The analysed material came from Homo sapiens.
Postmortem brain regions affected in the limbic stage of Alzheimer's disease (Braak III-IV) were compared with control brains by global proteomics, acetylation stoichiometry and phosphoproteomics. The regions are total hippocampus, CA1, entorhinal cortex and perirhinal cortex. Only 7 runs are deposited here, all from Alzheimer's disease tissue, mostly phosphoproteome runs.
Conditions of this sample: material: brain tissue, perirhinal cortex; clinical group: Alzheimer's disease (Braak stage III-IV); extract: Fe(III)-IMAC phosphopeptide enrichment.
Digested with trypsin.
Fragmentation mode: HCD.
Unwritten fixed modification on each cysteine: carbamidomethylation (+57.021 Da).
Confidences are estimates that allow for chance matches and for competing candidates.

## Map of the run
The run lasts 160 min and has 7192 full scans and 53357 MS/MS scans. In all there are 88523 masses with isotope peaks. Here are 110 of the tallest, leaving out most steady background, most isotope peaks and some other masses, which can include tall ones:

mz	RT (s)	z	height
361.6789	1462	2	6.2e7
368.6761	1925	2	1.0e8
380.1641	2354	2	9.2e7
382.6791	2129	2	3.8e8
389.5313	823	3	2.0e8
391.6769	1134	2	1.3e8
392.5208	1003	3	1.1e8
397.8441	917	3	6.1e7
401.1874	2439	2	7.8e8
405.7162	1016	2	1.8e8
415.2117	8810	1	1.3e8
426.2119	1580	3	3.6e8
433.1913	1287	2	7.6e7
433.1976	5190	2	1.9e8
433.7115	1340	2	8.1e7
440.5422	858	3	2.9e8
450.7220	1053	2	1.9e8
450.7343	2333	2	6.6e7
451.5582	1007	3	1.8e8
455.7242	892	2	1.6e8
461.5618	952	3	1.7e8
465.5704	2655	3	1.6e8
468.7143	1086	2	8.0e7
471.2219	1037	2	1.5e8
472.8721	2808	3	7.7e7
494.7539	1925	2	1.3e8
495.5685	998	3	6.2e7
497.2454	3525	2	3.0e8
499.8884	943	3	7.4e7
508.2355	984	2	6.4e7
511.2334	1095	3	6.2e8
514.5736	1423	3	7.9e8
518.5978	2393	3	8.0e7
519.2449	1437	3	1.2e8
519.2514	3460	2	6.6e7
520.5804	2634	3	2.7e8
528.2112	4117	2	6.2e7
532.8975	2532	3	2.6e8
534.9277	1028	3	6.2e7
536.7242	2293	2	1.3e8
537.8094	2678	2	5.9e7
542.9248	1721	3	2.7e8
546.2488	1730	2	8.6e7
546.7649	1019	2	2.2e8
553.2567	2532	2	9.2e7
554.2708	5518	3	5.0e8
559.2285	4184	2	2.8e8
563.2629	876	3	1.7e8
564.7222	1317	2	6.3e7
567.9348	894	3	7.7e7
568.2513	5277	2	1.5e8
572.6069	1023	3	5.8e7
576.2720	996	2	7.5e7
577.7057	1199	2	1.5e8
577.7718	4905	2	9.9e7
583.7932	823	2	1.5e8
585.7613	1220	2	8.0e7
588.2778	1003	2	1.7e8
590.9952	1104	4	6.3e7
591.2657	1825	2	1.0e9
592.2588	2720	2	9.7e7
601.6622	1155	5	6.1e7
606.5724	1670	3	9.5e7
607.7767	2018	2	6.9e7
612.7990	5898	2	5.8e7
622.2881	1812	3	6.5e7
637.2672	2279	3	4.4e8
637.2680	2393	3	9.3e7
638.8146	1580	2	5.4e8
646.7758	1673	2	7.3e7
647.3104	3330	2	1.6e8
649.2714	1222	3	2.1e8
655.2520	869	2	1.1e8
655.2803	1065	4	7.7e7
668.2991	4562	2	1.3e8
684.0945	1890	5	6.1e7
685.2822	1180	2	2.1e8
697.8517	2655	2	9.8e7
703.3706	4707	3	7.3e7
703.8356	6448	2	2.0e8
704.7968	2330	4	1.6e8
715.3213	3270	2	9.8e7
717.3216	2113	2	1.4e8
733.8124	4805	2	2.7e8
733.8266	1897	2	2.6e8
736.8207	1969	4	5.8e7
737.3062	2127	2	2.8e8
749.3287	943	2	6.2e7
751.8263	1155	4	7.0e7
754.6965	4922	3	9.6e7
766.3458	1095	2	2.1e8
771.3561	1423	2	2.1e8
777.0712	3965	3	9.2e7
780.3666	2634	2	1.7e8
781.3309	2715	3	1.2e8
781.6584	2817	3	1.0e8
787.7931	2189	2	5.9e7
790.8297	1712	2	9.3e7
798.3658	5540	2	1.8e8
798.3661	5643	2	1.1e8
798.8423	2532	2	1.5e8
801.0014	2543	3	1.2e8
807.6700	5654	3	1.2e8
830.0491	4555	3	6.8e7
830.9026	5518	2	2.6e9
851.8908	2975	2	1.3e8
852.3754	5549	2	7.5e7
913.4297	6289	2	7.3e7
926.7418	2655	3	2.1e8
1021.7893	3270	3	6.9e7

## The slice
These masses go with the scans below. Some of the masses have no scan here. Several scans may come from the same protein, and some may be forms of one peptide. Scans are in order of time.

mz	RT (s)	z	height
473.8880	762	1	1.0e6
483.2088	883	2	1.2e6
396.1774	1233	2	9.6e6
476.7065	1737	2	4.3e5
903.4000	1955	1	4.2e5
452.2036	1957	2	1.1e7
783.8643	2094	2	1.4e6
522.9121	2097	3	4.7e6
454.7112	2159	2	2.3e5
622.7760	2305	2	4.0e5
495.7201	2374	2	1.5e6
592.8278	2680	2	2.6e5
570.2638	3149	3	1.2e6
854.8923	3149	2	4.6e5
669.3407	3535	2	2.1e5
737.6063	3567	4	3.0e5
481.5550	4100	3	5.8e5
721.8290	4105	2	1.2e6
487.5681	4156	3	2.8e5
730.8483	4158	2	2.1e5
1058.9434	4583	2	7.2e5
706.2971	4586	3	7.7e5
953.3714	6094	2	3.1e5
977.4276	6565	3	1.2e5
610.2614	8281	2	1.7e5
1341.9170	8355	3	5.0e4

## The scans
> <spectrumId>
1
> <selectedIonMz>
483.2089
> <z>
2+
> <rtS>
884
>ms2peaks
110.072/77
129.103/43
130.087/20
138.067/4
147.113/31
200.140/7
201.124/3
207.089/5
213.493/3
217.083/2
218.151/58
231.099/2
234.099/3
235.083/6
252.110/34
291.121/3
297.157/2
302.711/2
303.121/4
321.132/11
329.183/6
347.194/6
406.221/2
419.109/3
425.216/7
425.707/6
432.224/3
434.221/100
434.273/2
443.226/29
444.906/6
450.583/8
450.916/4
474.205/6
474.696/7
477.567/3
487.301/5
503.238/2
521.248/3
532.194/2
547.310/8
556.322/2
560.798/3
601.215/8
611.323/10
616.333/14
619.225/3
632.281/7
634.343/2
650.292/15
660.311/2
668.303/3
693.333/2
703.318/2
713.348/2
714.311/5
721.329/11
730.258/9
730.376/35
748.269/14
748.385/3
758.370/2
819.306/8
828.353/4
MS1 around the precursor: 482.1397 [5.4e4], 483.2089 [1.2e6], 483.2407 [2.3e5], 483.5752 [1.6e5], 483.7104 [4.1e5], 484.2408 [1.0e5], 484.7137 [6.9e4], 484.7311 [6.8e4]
Interpretation: HNS(+79.97)ISEAK
ID confidence: 0.99
Protein: 1-phosphatidylinositol 4,5-bisphosphate phosphodiesterase beta-3 (PLCB3, Q01970)
Marked peaks: 147.11 (y1), 218.15 (y2), 347.19 (y3), 547.31 (y5), 714.31 (y6), 828.35 (y7), 252.11 (b2), 419.11 (b3), 532.19 (b4), 619.23 (b5), 748.27 (b6), 819.31 (b7), 129.10 (y1-H2O), 130.09 (y1-NH3), 200.14 (y2-H2O), 201.12 (y2-NH3), 329.18 (y3-H2O), 616.33 (y6-H3PO4), 730.38 (y7-H3PO4), 234.10 (b2-H2O), 235.08 (b2-NH3), 321.13 (b3-H3PO4), 521.25 (b5-H3PO4), 601.22 (b5-H2O), 650.29 (b6-H3PO4), 730.26 (b6-H2O), 721.33 (b7-H3PO4), 474.21 (precursor-H2O++), 474.70 (precursor-NH3++), 217.08 (internal SE), 110.07 (imm. H)

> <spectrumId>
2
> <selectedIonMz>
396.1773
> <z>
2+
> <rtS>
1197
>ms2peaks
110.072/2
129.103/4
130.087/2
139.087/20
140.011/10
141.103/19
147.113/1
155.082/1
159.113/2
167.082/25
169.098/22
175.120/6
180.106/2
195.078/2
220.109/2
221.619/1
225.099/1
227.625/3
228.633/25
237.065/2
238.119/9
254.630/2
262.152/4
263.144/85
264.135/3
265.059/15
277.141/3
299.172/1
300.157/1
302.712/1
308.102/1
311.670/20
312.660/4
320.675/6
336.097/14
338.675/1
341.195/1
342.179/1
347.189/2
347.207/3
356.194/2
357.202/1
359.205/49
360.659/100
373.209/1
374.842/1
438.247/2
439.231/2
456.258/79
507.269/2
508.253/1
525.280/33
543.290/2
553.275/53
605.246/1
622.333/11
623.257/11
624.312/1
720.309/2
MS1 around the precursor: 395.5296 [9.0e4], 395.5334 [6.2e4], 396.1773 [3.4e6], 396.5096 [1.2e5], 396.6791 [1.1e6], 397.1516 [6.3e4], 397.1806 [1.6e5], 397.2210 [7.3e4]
Interpretation: APS(+79.97)PPSR
ID confidence: 0.99
Protein: G protein-regulated inducer of neurite outgrowth 1 (GPRIN1, Q7Z2K8)
Marked peaks: 175.12 (y1), 262.15 (y2), 359.21 (y3), 456.26 (y4), 228.63 (y4++), 623.26 (y5), 720.31 (y6), 360.66 (y6++), 169.10 (b2), 336.10 (b3), 341.20 (y3-H2O), 342.18 (y3-NH3), 438.25 (y4-H2O), 439.23 (y4-NH3), 525.28 (y5-H3PO4), 605.25 (y5-H2O), 263.14 (y5-H3PO4++), 622.33 (y6-H3PO4), 311.67 (y6-H3PO4++), 238.12 (b3-H3PO4), 141.10 (a2), 308.10 (a3), 347.19 (precursor-H3PO4++), 237.07 (internal PS(+79.97)-CO), 265.06 (internal PS(+79.97))

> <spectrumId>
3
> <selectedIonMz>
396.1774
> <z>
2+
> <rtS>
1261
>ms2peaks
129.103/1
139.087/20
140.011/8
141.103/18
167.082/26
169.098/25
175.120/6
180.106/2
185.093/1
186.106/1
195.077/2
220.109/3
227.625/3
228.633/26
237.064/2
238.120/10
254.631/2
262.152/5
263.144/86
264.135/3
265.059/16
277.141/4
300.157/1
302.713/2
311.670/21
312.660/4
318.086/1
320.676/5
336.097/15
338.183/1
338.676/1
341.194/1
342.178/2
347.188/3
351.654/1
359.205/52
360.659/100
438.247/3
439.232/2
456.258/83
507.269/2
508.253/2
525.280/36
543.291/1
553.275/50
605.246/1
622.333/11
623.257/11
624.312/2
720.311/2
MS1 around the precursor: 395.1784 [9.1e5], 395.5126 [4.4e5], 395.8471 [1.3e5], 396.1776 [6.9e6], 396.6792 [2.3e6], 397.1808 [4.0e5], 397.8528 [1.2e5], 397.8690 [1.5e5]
Same precursor as scan 2. Recurring here: that scan's y1, y2, y3, y4, y4++, y5, y6 and y6++.
Interpretation: APS(+79.97)PPSR
ID confidence: 0.99
Protein: G protein-regulated inducer of neurite outgrowth 1 (GPRIN1, Q7Z2K8)
Marked peaks: 175.12 (y1), 262.15 (y2), 359.21 (y3), 456.26 (y4), 228.63 (y4++), 623.26 (y5), 720.31 (y6), 360.66 (y6++), 169.10 (b2), 336.10 (b3), 341.19 (y3-H2O), 342.18 (y3-NH3), 438.25 (y4-H2O), 439.23 (y4-NH3), 525.28 (y5-H3PO4), 605.25 (y5-H2O), 263.14 (y5-H3PO4++), 622.33 (y6-H3PO4), 311.67 (y6-H3PO4++), 351.65 (y6-H2O++), 238.12 (b3-H3PO4), 318.09 (b3-H2O), 141.10 (a2), 347.19 (precursor-H3PO4++), 167.08 (internal PS-H2O), 185.09 (internal PS), 237.06 (internal PS(+79.97)-CO), 265.06 (internal PS(+79.97))

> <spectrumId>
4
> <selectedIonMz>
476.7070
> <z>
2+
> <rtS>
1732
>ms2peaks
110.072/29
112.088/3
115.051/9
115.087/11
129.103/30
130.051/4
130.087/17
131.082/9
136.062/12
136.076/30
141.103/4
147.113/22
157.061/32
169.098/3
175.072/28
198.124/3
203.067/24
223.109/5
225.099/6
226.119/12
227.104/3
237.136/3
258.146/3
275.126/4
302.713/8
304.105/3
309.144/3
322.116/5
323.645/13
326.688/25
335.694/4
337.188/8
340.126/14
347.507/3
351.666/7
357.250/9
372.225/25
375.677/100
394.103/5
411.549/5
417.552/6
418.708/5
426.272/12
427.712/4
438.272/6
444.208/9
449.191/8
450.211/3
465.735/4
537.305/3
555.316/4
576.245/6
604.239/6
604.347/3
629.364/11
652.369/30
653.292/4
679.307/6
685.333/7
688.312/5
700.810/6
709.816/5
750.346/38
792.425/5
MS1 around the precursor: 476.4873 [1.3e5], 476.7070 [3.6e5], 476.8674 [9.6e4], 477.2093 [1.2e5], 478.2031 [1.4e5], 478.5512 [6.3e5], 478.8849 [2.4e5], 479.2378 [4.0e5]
Interpretation: SDPES(+79.97)PIK
ID confidence: 0.99
Protein: EH domain-binding protein 1 (EHBP1, Q8NDI1)
Marked peaks: 147.11 (y1), 357.25 (y3), 653.29 (y5), 750.35 (y6), 375.68 (y6++), 203.07 (b2), 129.10 (y1-H2O), 130.09 (y1-NH3), 426.27 (y4-H3PO4), 555.32 (y5-H3PO4), 652.37 (y6-H3PO4), 326.69 (y6-H3PO4++), 175.07 (a2), 227.10 (internal PE), 394.10 (internal PES(+79.97)), 604.24 (internal PES(+79.97)PI)

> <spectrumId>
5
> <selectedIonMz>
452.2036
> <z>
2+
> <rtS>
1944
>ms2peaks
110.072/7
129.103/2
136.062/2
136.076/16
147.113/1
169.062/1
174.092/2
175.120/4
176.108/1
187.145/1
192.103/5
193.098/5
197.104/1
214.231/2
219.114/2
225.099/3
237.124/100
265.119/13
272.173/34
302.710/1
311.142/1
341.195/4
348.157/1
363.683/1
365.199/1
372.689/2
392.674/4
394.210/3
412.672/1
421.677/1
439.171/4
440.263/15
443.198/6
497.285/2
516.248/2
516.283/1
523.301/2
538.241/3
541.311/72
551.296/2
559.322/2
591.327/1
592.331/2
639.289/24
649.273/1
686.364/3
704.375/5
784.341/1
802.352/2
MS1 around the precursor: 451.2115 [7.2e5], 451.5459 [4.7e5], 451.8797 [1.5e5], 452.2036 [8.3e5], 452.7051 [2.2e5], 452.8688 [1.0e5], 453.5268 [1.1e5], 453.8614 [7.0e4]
Interpretation: TYTVS(+79.97)PR
ID confidence: 0.99
Protein: G protein-regulated inducer of neurite outgrowth 1 (GPRIN1, Q7Z2K8)
Marked peaks: 175.12 (y1), 272.17 (y2), 439.17 (y3), 538.24 (y4), 639.29 (y5), 802.35 (y6), 265.12 (b2), 341.20 (y3-H3PO4), 440.26 (y4-H3PO4), 541.31 (y5-H3PO4), 311.14 (y5-H2O++), 704.38 (y6-H3PO4), 784.34 (y6-H2O), 392.67 (y6-H2O++), 348.16 (b3-H2O), 237.12 (a2), 443.20 (precursor-H2O++), 136.08 (imm. Y)

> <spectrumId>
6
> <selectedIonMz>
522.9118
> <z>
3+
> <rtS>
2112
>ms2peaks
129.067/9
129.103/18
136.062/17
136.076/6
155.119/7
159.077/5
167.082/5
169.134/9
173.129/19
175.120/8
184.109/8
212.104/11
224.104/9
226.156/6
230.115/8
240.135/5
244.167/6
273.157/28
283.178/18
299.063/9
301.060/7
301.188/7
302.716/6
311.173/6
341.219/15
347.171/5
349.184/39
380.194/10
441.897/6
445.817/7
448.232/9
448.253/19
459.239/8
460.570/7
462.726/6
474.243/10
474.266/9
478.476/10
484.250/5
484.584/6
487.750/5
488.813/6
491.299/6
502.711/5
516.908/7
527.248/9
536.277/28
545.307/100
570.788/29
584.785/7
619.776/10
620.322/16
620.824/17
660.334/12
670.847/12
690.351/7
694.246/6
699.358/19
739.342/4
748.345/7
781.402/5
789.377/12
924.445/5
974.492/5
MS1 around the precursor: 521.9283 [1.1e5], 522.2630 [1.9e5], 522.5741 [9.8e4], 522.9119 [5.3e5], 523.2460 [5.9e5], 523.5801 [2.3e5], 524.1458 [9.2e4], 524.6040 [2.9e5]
Interpretation: AGTVS(+79.97)PGKEDPVSSR
ID confidence: 0.99
Protein: G protein-regulated inducer of neurite outgrowth 1 (GPRIN1, Q7Z2K8)
Marked peaks: 175.12 (y1), 349.18 (y3), 448.25 (y4), 545.31 (y5), 273.16 (y5++), 660.33 (y6), 789.38 (y7), 459.24 (y8++), 974.49 (y9), 487.75 (y9++), 536.28 (y10++), 619.78 (y11++), 748.35 (y14++), 129.07 (b2), 230.12 (b3), 570.79 (y11-H3PO4++), 620.32 (y12-H3PO4++), 670.85 (y13-H3PO4++), 699.36 (y14-H3PO4++), 739.34 (y14-H2O++), 212.10 (b3-H2O), 311.17 (b4-H2O), 924.45 (b10-H3PO4), 462.73 (b10-H3PO4++), 502.71 (b10-H2O++), 516.91 (precursor-H2O+++), 159.08 (internal GT), 283.18 (internal PGK), 527.25 (internal PGKED), 620.82 (y12-H3PO4++ 13C)

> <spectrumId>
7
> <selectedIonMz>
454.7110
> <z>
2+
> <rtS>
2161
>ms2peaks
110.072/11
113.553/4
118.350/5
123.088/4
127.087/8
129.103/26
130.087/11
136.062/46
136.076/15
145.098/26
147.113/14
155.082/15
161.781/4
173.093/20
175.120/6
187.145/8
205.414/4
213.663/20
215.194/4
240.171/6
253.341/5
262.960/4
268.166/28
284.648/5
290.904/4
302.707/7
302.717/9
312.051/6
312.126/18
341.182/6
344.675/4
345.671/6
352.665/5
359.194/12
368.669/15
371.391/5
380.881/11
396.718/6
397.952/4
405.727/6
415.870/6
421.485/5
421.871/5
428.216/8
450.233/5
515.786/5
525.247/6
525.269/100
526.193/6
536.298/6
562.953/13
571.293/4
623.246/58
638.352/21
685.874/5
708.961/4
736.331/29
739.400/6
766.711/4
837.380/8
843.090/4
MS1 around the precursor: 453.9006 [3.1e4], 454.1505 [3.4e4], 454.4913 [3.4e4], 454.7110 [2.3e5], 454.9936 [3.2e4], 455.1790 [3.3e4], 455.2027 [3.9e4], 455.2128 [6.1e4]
Interpretation: ATLPS(+79.97)PDK
ID confidence: 0.99
Protein: Ubiquitin-like modifier-activating enzyme 1 (UBA1, P22314)
Marked peaks: 147.11 (y1), 359.19 (y3), 526.19 (y4), 623.25 (y5), 312.13 (y5++), 736.33 (y6), 368.67 (y6++), 837.38 (y7), 173.09 (b2), 129.10 (y1-H2O), 130.09 (y1-NH3), 341.18 (y3-H2O), 428.22 (y4-H3PO4), 525.27 (y5-H3PO4), 638.35 (y6-H3PO4), 739.40 (y7-H3PO4), 155.08 (b2-H2O), 268.17 (b3-H2O), 145.10 (a2), 405.73 (precursor-H3PO4++)

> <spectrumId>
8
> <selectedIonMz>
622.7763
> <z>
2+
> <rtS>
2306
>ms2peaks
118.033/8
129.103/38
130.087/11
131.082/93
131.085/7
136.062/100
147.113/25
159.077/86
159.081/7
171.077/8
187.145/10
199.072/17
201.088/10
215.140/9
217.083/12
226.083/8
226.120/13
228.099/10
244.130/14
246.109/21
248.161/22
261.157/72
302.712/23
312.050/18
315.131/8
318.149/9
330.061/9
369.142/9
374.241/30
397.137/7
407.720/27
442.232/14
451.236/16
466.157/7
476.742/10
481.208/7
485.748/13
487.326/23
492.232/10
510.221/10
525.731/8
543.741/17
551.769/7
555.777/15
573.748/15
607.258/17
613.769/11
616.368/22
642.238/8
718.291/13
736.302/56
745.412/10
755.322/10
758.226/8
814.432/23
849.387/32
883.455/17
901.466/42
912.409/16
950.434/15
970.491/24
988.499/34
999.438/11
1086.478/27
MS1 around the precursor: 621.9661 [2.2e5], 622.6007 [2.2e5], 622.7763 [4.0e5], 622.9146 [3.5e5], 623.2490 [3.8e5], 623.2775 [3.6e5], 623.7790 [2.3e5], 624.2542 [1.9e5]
Interpretation: SASSS(+79.97)EELINK
ID confidence: 0.99
Protein: EH domain-binding protein 1 (EHBP1, Q8NDI1)
Marked peaks: 147.11 (y1), 261.16 (y2), 374.24 (y3), 487.33 (y4), 616.37 (y5), 745.41 (y6), 912.41 (y7), 999.44 (y8), 1086.48 (y9), 543.74 (y9++), 159.08 (b2), 246.11 (b3), 758.23 (b7), 129.10 (y1-H2O), 130.09 (y1-NH3), 244.13 (y2-NH3), 814.43 (y7-H3PO4), 407.72 (y7-H3PO4++), 901.47 (y8-H3PO4), 451.24 (y8-H3PO4++), 988.50 (y9-H3PO4), 228.10 (b3-H2O), 315.13 (b4-H2O), 131.08 (a2), 613.77 (precursor-H2O++)

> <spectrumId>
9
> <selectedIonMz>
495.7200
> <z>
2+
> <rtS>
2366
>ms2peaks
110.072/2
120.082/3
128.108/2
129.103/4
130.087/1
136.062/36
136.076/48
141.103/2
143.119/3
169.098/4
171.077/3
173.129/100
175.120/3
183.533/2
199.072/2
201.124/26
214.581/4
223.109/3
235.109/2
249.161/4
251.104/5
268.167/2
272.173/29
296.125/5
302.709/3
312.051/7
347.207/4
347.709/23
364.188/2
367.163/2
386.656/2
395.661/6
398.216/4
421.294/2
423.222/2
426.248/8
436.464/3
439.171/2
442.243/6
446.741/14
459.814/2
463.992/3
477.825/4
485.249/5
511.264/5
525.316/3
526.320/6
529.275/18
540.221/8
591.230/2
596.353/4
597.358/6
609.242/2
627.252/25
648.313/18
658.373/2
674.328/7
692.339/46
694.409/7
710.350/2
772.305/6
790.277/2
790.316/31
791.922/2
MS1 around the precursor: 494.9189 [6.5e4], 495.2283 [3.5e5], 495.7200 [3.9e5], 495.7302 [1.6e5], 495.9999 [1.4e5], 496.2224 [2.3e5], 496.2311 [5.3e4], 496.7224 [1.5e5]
Interpretation: SLYSTS(+79.97)PR
ID confidence: 0.98
Protein: Glutamate receptor-interacting protein 1 (GRIP1, Q9Y3R0)
Marked peaks: 175.12 (y1), 272.17 (y2), 439.17 (y3), 540.22 (y4), 627.25 (y5), 790.32 (y6), 395.66 (y6++), 201.12 (b2), 364.19 (b3), 442.24 (y4-H3PO4), 529.28 (y5-H3PO4), 609.24 (y5-H2O), 692.34 (y6-H3PO4), 772.31 (y6-H2O), 386.66 (y6-H2O++), 173.13 (a2), 223.11 (internal YS-CO), 251.10 (internal YS), 136.08 (imm. Y)

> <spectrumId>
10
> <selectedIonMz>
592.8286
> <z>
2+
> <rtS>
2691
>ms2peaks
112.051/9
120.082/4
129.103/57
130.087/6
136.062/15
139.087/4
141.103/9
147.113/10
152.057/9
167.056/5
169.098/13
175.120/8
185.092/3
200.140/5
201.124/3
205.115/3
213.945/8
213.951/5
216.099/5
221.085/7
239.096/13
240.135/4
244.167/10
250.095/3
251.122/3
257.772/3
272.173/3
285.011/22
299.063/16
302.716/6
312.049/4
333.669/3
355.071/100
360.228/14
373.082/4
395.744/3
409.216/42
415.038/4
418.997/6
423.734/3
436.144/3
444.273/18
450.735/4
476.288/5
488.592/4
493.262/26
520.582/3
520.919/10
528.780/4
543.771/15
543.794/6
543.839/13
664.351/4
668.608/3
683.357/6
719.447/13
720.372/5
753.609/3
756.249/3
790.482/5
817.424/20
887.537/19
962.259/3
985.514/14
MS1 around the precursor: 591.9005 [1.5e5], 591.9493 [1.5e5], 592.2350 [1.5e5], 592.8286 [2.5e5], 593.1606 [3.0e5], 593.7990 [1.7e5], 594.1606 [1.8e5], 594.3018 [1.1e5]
Interpretation: KAPAPPVLS(+79.97)PK
ID confidence: 0.99
Protein: EH domain-binding protein 1 (EHBP1, Q8NDI1)
Marked peaks: 147.11 (y1), 244.17 (y2), 720.37 (y6), 817.42 (y7), 409.22 (y7++), 985.51 (y9), 493.26 (y9++), 528.78 (y10++), 200.14 (b2), 129.10 (y1-H2O), 130.09 (y1-NH3), 719.45 (y7-H3PO4), 360.23 (y7-H3PO4++), 790.48 (y8-H3PO4), 395.74 (y8-H3PO4++), 887.54 (y9-H3PO4), 444.27 (y9-H3PO4++), 543.84 (precursor-H3PO4++), 240.14 (internal APA)

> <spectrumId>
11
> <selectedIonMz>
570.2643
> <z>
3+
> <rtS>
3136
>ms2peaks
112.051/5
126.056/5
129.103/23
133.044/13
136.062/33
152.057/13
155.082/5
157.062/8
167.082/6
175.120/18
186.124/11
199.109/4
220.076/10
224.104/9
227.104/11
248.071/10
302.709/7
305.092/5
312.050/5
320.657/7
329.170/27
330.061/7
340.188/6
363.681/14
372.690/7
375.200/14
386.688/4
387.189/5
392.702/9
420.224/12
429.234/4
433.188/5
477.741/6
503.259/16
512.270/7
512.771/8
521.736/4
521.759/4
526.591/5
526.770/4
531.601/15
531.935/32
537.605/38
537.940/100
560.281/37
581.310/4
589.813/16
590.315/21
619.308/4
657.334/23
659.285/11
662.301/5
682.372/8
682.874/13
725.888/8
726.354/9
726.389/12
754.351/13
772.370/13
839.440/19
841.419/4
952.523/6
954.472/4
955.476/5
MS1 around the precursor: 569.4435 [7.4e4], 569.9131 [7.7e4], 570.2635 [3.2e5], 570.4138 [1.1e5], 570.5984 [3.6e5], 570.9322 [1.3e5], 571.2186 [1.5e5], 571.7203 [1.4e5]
Interpretation: CSGKPELLS(+79.97)PGQAER
ID confidence: 0.99
Protein: G protein-regulated inducer of neurite outgrowth 1 (GPRIN1, Q7Z2K8)
Marked peaks: 175.12 (y1), 375.20 (y3), 503.26 (y4), 560.28 (y5), 657.33 (y6), 329.17 (y6++), 248.07 (b2), 305.09 (b3), 433.19 (b4), 659.29 (b6), 772.37 (b7), 386.69 (b7++), 320.66 (y6-NH3++), 726.35 (y7-H3PO4), 363.68 (y7-H3PO4++), 839.44 (y8-H3PO4), 420.22 (y8-H3PO4++), 952.52 (y9-H3PO4), 589.81 (y11-H3PO4++), 682.37 (y13-H3PO4++), 725.89 (y14-H3PO4++), 754.35 (b7-H2O), 954.47 (b9-H3PO4), 477.74 (b9-H3PO4++), 133.04 (a1), 220.08 (a2), 537.61 (precursor-H3PO4+++), 155.08 (internal PG), 186.12 (internal GK), 199.11 (internal PE-CO), 227.10 (internal PE), 340.19 (internal PEL), 590.32 (y11-H3PO4++ 13C), 682.87 (y13-H3PO4++ 13C), 726.39 (y14-H3PO4++ 13C), 955.48 (b9-H3PO4 13C)

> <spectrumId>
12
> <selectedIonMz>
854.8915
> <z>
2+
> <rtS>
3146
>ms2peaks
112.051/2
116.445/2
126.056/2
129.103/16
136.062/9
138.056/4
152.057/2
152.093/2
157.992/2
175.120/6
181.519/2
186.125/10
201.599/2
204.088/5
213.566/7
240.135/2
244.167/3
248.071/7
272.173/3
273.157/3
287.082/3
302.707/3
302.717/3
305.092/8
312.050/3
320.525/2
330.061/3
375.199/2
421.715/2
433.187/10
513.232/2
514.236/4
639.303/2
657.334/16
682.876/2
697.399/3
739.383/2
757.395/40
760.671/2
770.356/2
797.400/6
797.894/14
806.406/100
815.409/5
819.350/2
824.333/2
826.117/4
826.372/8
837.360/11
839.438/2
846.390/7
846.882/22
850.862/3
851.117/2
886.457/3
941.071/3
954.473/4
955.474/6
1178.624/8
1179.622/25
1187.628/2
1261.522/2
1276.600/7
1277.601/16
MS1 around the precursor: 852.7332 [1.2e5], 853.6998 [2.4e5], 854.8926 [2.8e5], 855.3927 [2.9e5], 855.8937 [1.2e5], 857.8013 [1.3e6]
The same neutral mass as scan 11, at another charge and at about the same time. Shared peaks include scan 11's b2, b3, b4, y1, y3 and y6.
Interpretation: CSGKPELLS(+79.97)PGQAER
ID confidence: 0.99
Protein: G protein-regulated inducer of neurite outgrowth 1 (GPRIN1, Q7Z2K8)
Marked peaks: 175.12 (y1), 375.20 (y3), 657.33 (y6), 824.33 (y7), 1276.60 (y11), 248.07 (b2), 305.09 (b3), 433.19 (b4), 839.44 (y8-H3PO4), 1178.62 (y11-H3PO4), 287.08 (b3-H2O), 954.47 (b9-H3PO4)

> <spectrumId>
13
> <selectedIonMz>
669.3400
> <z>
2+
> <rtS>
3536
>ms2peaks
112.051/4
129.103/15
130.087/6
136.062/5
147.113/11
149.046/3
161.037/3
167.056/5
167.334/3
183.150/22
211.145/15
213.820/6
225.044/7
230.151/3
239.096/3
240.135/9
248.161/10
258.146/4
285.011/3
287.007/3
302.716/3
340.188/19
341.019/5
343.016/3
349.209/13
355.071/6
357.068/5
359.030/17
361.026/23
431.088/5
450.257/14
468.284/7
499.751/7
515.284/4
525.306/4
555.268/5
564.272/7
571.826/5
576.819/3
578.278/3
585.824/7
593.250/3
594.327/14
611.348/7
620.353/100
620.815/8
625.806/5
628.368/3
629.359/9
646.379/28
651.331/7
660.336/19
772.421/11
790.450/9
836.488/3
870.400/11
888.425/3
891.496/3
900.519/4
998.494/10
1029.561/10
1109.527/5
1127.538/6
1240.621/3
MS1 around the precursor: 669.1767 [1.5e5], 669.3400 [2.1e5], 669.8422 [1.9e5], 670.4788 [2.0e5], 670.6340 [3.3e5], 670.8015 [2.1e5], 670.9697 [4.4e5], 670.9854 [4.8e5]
Interpretation: PLEKGS(+79.97)PVTTTK
ID confidence: 0.99
Protein: G protein-regulated inducer of neurite outgrowth 1 (GPRIN1, Q7Z2K8)
Marked peaks: 147.11 (y1), 248.16 (y2), 349.21 (y3), 450.26 (y4), 646.38 (y6), 870.40 (y8), 998.49 (y9), 499.75 (y9++), 1127.54 (y10), 564.27 (y10++), 1240.62 (y11), 620.82 (y11++), 211.15 (b2), 340.19 (b3), 468.28 (b4), 525.31 (b5), 888.43 (b8), 129.10 (y1-H2O), 130.09 (y1-NH3), 230.15 (y2-H2O), 628.37 (y6-H2O), 772.42 (y8-H3PO4), 900.52 (y9-H3PO4), 1029.56 (y10-H3PO4), 1109.53 (y10-H2O), 515.28 (y10-H3PO4++), 555.27 (y10-H2O++), 571.83 (y11-H3PO4++), 594.33 (b6-H3PO4), 790.45 (b8-H3PO4), 891.50 (b9-H3PO4), 183.15 (a2), 620.35 (precursor-H3PO4++), 660.34 (precursor-H2O++), 240.14 (internal EK-H2O), 258.15 (internal EK)

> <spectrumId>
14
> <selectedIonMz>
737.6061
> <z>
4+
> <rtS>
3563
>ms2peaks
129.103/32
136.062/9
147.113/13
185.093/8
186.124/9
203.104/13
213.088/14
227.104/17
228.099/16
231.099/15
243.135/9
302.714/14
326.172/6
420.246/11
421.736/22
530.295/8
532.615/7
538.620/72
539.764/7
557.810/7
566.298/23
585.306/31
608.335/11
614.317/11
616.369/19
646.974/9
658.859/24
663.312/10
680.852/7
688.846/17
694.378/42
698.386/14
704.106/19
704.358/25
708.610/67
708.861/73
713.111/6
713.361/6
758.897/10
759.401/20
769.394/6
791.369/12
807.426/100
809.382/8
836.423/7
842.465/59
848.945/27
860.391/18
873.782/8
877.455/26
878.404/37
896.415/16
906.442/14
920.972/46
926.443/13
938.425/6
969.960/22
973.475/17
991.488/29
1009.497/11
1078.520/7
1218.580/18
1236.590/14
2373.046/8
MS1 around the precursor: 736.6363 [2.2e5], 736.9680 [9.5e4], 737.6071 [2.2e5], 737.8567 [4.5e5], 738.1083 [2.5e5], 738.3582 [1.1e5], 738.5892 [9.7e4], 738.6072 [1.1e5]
Interpretation: ETLEAHGASISGT(+79.97)PEATTSGKPEPVSSVK
ID confidence: 0.99
Protein: G protein-regulated inducer of neurite outgrowth 1 (GPRIN1, Q7Z2K8)
Marked peaks: 147.11 (y1), 420.25 (y4), 616.37 (y6), 842.47 (y8), 421.74 (y8++), 557.81 (y11++), 608.34 (y12++), 658.86 (y13++), 694.38 (y14++), 758.90 (y15++), 807.43 (y16++), 538.62 (y16+++), 926.44 (y18++), 969.96 (y19++), 646.97 (y19+++), 906.44 (y27+++), 231.10 (b2), 809.38 (b8), 896.42 (b9), 1009.50 (b10), 129.10 (y1-H2O), 848.95 (y17-H3PO4++), 877.46 (y18-H3PO4++), 920.97 (y19-H3PO4++), 213.09 (b2-H2O), 326.17 (b3-H2O), 663.31 (b6-H2O), 791.37 (b8-H2O), 878.40 (b9-H2O), 991.49 (b10-H2O), 1078.52 (b11-H2O), 539.76 (b11-H2O++), 1236.59 (b13-H3PO4), 203.10 (a2), 713.11 (precursor-H3PO4++++), 186.12 (internal GK), 227.10 (internal PE), 243.14 (internal LE), 713.36 (precursor-H3PO4++++ 13C)

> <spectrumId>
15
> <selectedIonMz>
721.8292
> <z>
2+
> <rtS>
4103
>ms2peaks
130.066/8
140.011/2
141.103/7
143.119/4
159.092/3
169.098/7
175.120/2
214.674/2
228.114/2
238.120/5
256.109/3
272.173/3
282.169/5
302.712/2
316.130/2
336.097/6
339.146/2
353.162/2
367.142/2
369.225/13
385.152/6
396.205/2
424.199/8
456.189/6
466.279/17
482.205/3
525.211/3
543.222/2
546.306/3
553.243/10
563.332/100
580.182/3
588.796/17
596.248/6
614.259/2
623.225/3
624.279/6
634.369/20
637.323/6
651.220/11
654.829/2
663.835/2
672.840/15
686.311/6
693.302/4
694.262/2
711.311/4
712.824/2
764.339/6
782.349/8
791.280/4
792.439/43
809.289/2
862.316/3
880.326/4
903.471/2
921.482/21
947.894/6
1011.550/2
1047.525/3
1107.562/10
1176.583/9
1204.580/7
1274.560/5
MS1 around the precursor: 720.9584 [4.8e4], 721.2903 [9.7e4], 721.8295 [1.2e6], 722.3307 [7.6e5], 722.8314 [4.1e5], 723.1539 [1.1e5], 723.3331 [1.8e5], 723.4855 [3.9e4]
Interpretation: APS(+79.97)WEASAPPPPR
ID confidence: 0.99
Protein: G protein-regulated inducer of neurite outgrowth 1 (GPRIN1, Q7Z2K8)
Marked peaks: 175.12 (y1), 272.17 (y2), 369.23 (y3), 466.28 (y4), 563.33 (y5), 634.37 (y6), 792.44 (y8), 921.48 (y9), 1107.56 (y10), 1274.56 (y11), 686.31 (y12++), 169.10 (b2), 336.10 (b3), 651.22 (b5), 809.29 (b7), 880.33 (b8), 546.31 (y5-NH3), 903.47 (y9-H2O), 1176.58 (y11-H3PO4), 588.80 (y11-H3PO4++), 637.32 (y12-H3PO4++), 238.12 (b3-H3PO4), 424.20 (b4-H3PO4), 553.24 (b5-H3PO4), 624.28 (b6-H3PO4), 711.31 (b7-H3PO4), 791.28 (b7-H2O), 782.35 (b8-H3PO4), 862.32 (b8-H2O), 141.10 (a2), 623.23 (a5), 672.84 (precursor-H3PO4++), 712.82 (precursor-H2O++), 316.13 (internal WE), 580.18 (internal PS(+79.97)WE), 159.09 (imm. W)

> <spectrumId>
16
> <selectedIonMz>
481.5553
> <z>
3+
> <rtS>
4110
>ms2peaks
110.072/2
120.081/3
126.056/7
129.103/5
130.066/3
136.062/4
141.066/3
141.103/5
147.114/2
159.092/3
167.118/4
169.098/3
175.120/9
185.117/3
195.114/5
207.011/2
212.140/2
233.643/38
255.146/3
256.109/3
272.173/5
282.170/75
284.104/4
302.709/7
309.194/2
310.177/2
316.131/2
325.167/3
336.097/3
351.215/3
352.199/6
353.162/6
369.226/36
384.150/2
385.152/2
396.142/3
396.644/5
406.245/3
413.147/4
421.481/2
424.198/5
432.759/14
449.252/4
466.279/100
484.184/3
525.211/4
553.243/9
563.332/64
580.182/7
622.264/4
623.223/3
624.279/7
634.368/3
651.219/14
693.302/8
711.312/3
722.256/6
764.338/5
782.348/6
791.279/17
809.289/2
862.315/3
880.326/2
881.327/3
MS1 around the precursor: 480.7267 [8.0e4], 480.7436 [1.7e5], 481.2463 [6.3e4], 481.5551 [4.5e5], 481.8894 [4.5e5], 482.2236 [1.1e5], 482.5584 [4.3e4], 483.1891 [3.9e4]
Same neutral mass as scan 15, in a different charge state and at about the same time. Shared peaks include that scan's b7, b8, y1, y2, y3, y4, y5 and y6.
Interpretation: APS(+79.97)WEASAPPPPR
ID confidence: 0.99
Protein: G protein-regulated inducer of neurite outgrowth 1 (GPRIN1, Q7Z2K8)
Marked peaks: 175.12 (y1), 272.17 (y2), 369.23 (y3), 185.12 (y3++), 466.28 (y4), 233.64 (y4++), 563.33 (y5), 282.17 (y5++), 634.37 (y6), 169.10 (b2), 336.10 (b3), 651.22 (b5), 722.26 (b6), 809.29 (b7), 880.33 (b8), 255.15 (y2-NH3), 351.22 (y3-H2O), 352.20 (y3-NH3), 449.25 (y4-NH3), 424.20 (b4-H3PO4), 553.24 (b5-H3PO4), 624.28 (b6-H3PO4), 711.31 (b7-H3PO4), 791.28 (b7-H2O), 782.35 (b8-H3PO4), 862.32 (b8-H2O), 141.10 (a2), 623.22 (a5), 167.12 (internal PP-CO), 195.11 (internal PP), 316.13 (internal WE), 580.18 (internal PS(+79.97)WE), 159.09 (imm. W)

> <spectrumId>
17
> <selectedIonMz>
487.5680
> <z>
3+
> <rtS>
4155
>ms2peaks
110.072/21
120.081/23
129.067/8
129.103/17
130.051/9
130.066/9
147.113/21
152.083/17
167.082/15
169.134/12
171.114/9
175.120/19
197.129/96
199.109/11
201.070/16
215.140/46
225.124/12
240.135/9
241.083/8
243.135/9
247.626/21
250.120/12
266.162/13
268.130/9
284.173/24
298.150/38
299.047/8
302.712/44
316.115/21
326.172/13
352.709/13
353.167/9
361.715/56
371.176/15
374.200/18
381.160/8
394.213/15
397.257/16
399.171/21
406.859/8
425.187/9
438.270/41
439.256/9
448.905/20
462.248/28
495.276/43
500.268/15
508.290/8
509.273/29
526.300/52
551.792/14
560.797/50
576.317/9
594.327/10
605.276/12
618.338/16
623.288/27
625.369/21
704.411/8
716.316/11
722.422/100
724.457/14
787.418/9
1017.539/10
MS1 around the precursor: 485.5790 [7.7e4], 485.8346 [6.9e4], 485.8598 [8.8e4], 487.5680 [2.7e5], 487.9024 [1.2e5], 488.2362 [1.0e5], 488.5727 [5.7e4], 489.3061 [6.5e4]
Interpretation: EIMS(+79.97)PTPVELHK
ID confidence: 0.90
Alternative assignments: EIMSPT(+79.97)PVELHK, 0.05
Localization is not certain.
Protein: Glutamate receptor-interacting protein 1 (GRIP1, Q9Y3R0)
Marked peaks, assuming the first: 147.11 (y1), 284.17 (y2), 397.26 (y3), 526.30 (y4), 625.37 (y5), 722.42 (y6), 361.72 (y6++), 406.86 (y10+++), 243.14 (b2), 129.10 (y1-H2O), 266.16 (y2-H2O), 508.29 (y4-H2O), 509.27 (y4-NH3), 704.41 (y6-H2O), 352.71 (y6-H2O++), 495.28 (y9-H3PO4++), 560.80 (y10-H3PO4++), 225.12 (b2-H2O), 215.14 (a2), 326.17 (internal PVE), 439.26 (internal PVEL), 576.32 (internal PVELH), 110.07 (imm. H)

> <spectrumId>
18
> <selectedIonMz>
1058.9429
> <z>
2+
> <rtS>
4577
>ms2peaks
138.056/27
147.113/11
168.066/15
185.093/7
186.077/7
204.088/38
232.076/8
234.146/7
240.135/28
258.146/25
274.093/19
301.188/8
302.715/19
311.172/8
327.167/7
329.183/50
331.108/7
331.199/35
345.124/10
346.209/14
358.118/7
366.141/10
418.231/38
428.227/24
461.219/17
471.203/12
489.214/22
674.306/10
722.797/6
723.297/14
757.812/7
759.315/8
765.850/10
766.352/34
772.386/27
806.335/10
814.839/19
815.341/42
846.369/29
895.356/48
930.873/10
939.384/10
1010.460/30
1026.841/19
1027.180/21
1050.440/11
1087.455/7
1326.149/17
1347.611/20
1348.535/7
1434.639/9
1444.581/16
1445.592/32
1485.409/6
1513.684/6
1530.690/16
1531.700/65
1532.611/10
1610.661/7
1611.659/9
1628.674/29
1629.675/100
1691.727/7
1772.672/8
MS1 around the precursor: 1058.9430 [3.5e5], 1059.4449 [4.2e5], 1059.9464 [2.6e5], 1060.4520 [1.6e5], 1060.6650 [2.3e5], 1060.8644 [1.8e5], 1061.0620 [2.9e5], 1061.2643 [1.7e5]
Interpretation: GSLACPSPTCFS(+79.97)PQESPSK
ID confidence: 0.99
Protein: G protein-regulated inducer of neurite outgrowth 1 (GPRIN1, Q7Z2K8)
Marked peaks: 147.11 (y1), 234.15 (y2), 331.20 (y3), 418.23 (y4), 772.39 (y7), 939.38 (y8), 1444.58 (y12), 722.80 (y12++), 1628.67 (y14), 814.84 (y14++), 258.15 (b3), 329.18 (b4), 489.21 (b5), 1530.69 (y14-H3PO4), 1610.66 (y14-H2O), 1611.66 (y14-NH3), 765.85 (y14-H3PO4++), 240.14 (b3-H2O), 311.17 (b4-H2O), 471.20 (b5-H2O), 301.19 (a4), 461.22 (a5), 1050.44 (precursor-NH3++), 345.12 (internal CPS)

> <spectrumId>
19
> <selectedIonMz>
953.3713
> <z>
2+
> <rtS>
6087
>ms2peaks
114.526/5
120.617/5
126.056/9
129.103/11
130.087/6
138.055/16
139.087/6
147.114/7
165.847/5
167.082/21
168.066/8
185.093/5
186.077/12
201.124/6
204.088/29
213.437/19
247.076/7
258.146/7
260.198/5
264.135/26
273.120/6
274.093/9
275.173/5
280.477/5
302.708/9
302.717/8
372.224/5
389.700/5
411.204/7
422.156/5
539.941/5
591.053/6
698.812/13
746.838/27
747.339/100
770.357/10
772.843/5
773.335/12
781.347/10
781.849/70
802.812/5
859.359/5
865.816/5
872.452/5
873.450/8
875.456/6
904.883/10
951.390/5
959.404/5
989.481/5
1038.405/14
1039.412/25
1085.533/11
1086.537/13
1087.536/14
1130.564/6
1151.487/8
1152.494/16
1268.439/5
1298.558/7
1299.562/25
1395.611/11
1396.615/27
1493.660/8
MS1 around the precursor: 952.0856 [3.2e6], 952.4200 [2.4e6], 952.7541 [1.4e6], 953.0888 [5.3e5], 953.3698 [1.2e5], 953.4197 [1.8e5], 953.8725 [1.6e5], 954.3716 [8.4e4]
Interpretation: DMS(+79.97)PPFICEETDEQK
ID confidence: 0.99
Protein: EH domain-binding protein 1 (EHBP1, Q8NDI1)
Marked peaks: 147.11 (y1), 275.17 (y2), 1038.41 (y8), 1151.49 (y9), 1298.56 (y10), 1395.61 (y11), 746.84 (y12++), 247.08 (b2), 129.10 (y1-H2O), 130.09 (y1-NH3), 258.15 (y2-NH3), 781.35 (y13-H3PO4++), 770.36 (b7-H3PO4), 1268.44 (b10-H2O)

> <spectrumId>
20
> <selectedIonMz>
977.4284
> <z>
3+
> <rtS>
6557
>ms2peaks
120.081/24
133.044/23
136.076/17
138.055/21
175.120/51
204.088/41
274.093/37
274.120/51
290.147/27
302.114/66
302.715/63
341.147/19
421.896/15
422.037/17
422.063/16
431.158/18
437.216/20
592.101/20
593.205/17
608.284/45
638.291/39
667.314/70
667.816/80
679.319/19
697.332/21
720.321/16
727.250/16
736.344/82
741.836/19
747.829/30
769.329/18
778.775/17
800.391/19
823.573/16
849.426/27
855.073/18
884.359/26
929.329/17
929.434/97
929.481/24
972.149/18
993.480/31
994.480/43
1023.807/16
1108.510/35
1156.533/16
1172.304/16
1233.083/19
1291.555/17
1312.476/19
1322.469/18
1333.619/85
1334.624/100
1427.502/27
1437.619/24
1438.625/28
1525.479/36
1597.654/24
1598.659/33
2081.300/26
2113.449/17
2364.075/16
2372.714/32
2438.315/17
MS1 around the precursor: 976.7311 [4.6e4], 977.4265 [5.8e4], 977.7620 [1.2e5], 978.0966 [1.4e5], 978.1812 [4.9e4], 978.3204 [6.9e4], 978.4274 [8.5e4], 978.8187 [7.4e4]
Interpretation: DSS(+79.97)PPGPRPTAFFCPQDGSLGAGSSAMR
ID confidence: 0.60
Alternative assignments: DS(+79.97)SPPGPRPTAFFCPQDGSLGAGSSAMR, 0.25
Localization is not certain.
Protein: G protein-regulated inducer of neurite outgrowth 1 (GPRIN1, Q7Z2K8)
Marked peaks, assuming the first: 175.12 (y1), 608.28 (y6), 679.32 (y7), 736.34 (y8), 849.43 (y9), 993.48 (y11), 1108.51 (y12), 1333.62 (y14), 667.31 (y14++), 1437.62 (b13), 1597.65 (b14), 437.22 (b9-H3PO4++), 341.15 (internal PQD), 120.08 (imm. F), 133.04 (imm. C(cam)), 667.82 (y14++ 13C), 1334.62 (y14 13C), 1438.63 (b13 13C), 1598.66 (b14 13C)

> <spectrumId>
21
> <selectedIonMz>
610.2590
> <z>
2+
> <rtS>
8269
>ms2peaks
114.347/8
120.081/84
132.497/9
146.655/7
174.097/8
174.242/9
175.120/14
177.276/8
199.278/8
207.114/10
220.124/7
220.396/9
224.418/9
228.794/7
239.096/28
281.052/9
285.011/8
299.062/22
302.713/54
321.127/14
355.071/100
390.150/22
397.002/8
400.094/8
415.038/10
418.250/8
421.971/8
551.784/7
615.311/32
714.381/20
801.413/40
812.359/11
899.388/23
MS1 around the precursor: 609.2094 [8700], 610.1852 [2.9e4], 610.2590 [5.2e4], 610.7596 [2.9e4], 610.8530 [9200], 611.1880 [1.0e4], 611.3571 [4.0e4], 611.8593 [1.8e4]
Interpretation: (+42.01)-MFSVES(+79.97)LER
ID confidence: 0.99
Protein: Protein Hook homolog 3 (HOOK3, Q86VS8)
Marked peaks: 175.12 (y1), 812.36 (y6), 899.39 (y7), 321.13 (b2), 615.31 (y5-H3PO4), 714.38 (y6-H3PO4), 801.41 (y7-H3PO4), 390.15 (b3-H2O), 120.08 (imm. F)

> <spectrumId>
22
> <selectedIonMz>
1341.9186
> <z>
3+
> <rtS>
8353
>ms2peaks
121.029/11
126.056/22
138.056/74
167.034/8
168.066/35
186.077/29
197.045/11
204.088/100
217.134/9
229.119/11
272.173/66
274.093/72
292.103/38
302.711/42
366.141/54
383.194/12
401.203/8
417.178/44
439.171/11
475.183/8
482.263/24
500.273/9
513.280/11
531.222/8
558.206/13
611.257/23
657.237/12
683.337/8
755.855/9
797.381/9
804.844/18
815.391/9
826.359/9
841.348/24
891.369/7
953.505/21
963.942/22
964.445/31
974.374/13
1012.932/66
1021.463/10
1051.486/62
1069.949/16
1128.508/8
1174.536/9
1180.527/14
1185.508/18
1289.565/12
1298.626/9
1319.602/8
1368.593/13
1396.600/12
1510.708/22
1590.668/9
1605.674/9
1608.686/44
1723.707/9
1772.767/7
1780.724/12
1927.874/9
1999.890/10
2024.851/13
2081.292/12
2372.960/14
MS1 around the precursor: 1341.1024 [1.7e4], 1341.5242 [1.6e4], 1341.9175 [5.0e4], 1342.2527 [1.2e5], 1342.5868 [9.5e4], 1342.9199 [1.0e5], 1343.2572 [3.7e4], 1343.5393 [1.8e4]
Interpretation: DLATVNSNPFDDPDAAELNPFGDPDSEEPITETAS(+79.97)PR
ID confidence: 0.98
Protein: EH domain-binding protein 1 (EHBP1, Q8NDI1)
Marked peaks: 272.17 (y2), 439.17 (y3), 611.26 (y5), 841.35 (y7), 1051.49 (y9), 1180.53 (y10), 1396.60 (y12), 1608.69 (y14), 804.84 (y14++), 1723.71 (y15), 1780.72 (y16), 2024.85 (y18), 1012.93 (y18++), 1069.95 (y19++), 229.12 (b2), 401.20 (b4), 500.27 (b5), 815.39 (b8), 1174.54 (b11), 1289.57 (b12), 1772.77 (b17), 1999.89 (b19), 513.28 (y5-H3PO4), 953.51 (y9-H3PO4), 1298.63 (y12-H3PO4), 1510.71 (y14-H3PO4), 1590.67 (y14-H2O), 755.86 (y14-H3PO4++), 963.94 (y18-H3PO4++), 383.19 (b4-H2O), 482.26 (b5-H2O), 683.34 (b7-H2O), 797.38 (b8-H2O), 417.18 (internal PFGD), 475.18 (internal PFDD), 558.21 (internal PDSEE), 964.45 (y18-H3PO4++ 13C)

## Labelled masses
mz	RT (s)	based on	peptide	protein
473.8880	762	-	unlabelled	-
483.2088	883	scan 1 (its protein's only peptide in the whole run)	HNS(+79.97)ISEAK	PLCB3 (rests on one peptide)
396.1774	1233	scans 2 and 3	APS(+79.97)PPSR	GPRIN1
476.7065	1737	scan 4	SDPES(+79.97)PIK	EHBP1
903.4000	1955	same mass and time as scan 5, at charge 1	TYTVS(+79.97)PR	GPRIN1
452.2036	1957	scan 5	TYTVS(+79.97)PR	GPRIN1
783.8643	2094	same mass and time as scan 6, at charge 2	AGTVS(+79.97)PGKEDPVSSR	GPRIN1
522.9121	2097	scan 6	AGTVS(+79.97)PGKEDPVSSR	GPRIN1
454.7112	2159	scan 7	ATLPS(+79.97)PDK	UBA1
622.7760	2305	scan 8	SASSS(+79.97)EELINK	EHBP1
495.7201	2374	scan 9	SLYSTS(+79.97)PR	GRIP1
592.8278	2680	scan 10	KAPAPPVLS(+79.97)PK	EHBP1
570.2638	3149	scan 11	CSGKPELLS(+79.97)PGQAER	GPRIN1
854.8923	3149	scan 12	CSGKPELLS(+79.97)PGQAER	GPRIN1
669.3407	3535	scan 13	PLEKGS(+79.97)PVTTTK	GPRIN1
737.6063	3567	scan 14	ETLEAHGASISGT(+79.97)PEATTSGKPEPVSSVK	GPRIN1
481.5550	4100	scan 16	APS(+79.97)WEASAPPPPR	GPRIN1
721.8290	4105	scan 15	APS(+79.97)WEASAPPPPR	GPRIN1
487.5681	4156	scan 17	EIMS(+79.97)PTPVELHK (site uncertain)	GRIP1
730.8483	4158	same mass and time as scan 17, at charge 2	EIMS(+79.97)PTPVELHK (site uncertain)	GRIP1
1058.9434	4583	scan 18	GSLACPSPTCFS(+79.97)PQESPSK	GPRIN1
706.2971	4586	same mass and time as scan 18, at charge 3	GSLACPSPTCFS(+79.97)PQESPSK	GPRIN1
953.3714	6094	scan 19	DMS(+79.97)PPFICEETDEQK	EHBP1
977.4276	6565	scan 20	DSS(+79.97)PPGPRPTAFFCPQDGSLGAGSSAMR (site uncertain)	GPRIN1
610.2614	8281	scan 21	(+42.01)-MFSVES(+79.97)LER	HOOK3
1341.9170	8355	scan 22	DLATVNSNPFDDPDAAELNPFGDPDSEEPITETAS(+79.97)PR	EHBP1

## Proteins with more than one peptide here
- Scans 2, 3, 5, 6, 11, 12, 13, 14, 15, 16, 18 and 20: 9 peptides of G protein-regulated inducer of neurite outgrowth 1 (GPRIN1, Q7Z2K8). These scans cover residues 16-43, 89-136, 225-231, 428-442, 448-462, 610-621, 797-809 and 848-854 of its 1008 residues.
- Scans 4, 8, 10, 19 and 22: 5 peptides of EH domain-binding protein 1 (EHBP1, Q8NDI1). These scans cover residues 241-251, 261-297, 400-410, 708-722 and 747-754 of its 1231 residues.
- Scans 9 and 17: 2 peptides of Glutamate receptor-interacting protein 1 (GRIP1, Q9Y3R0). These scans cover residues 428-435 and 993-1004 of its 1128 residues.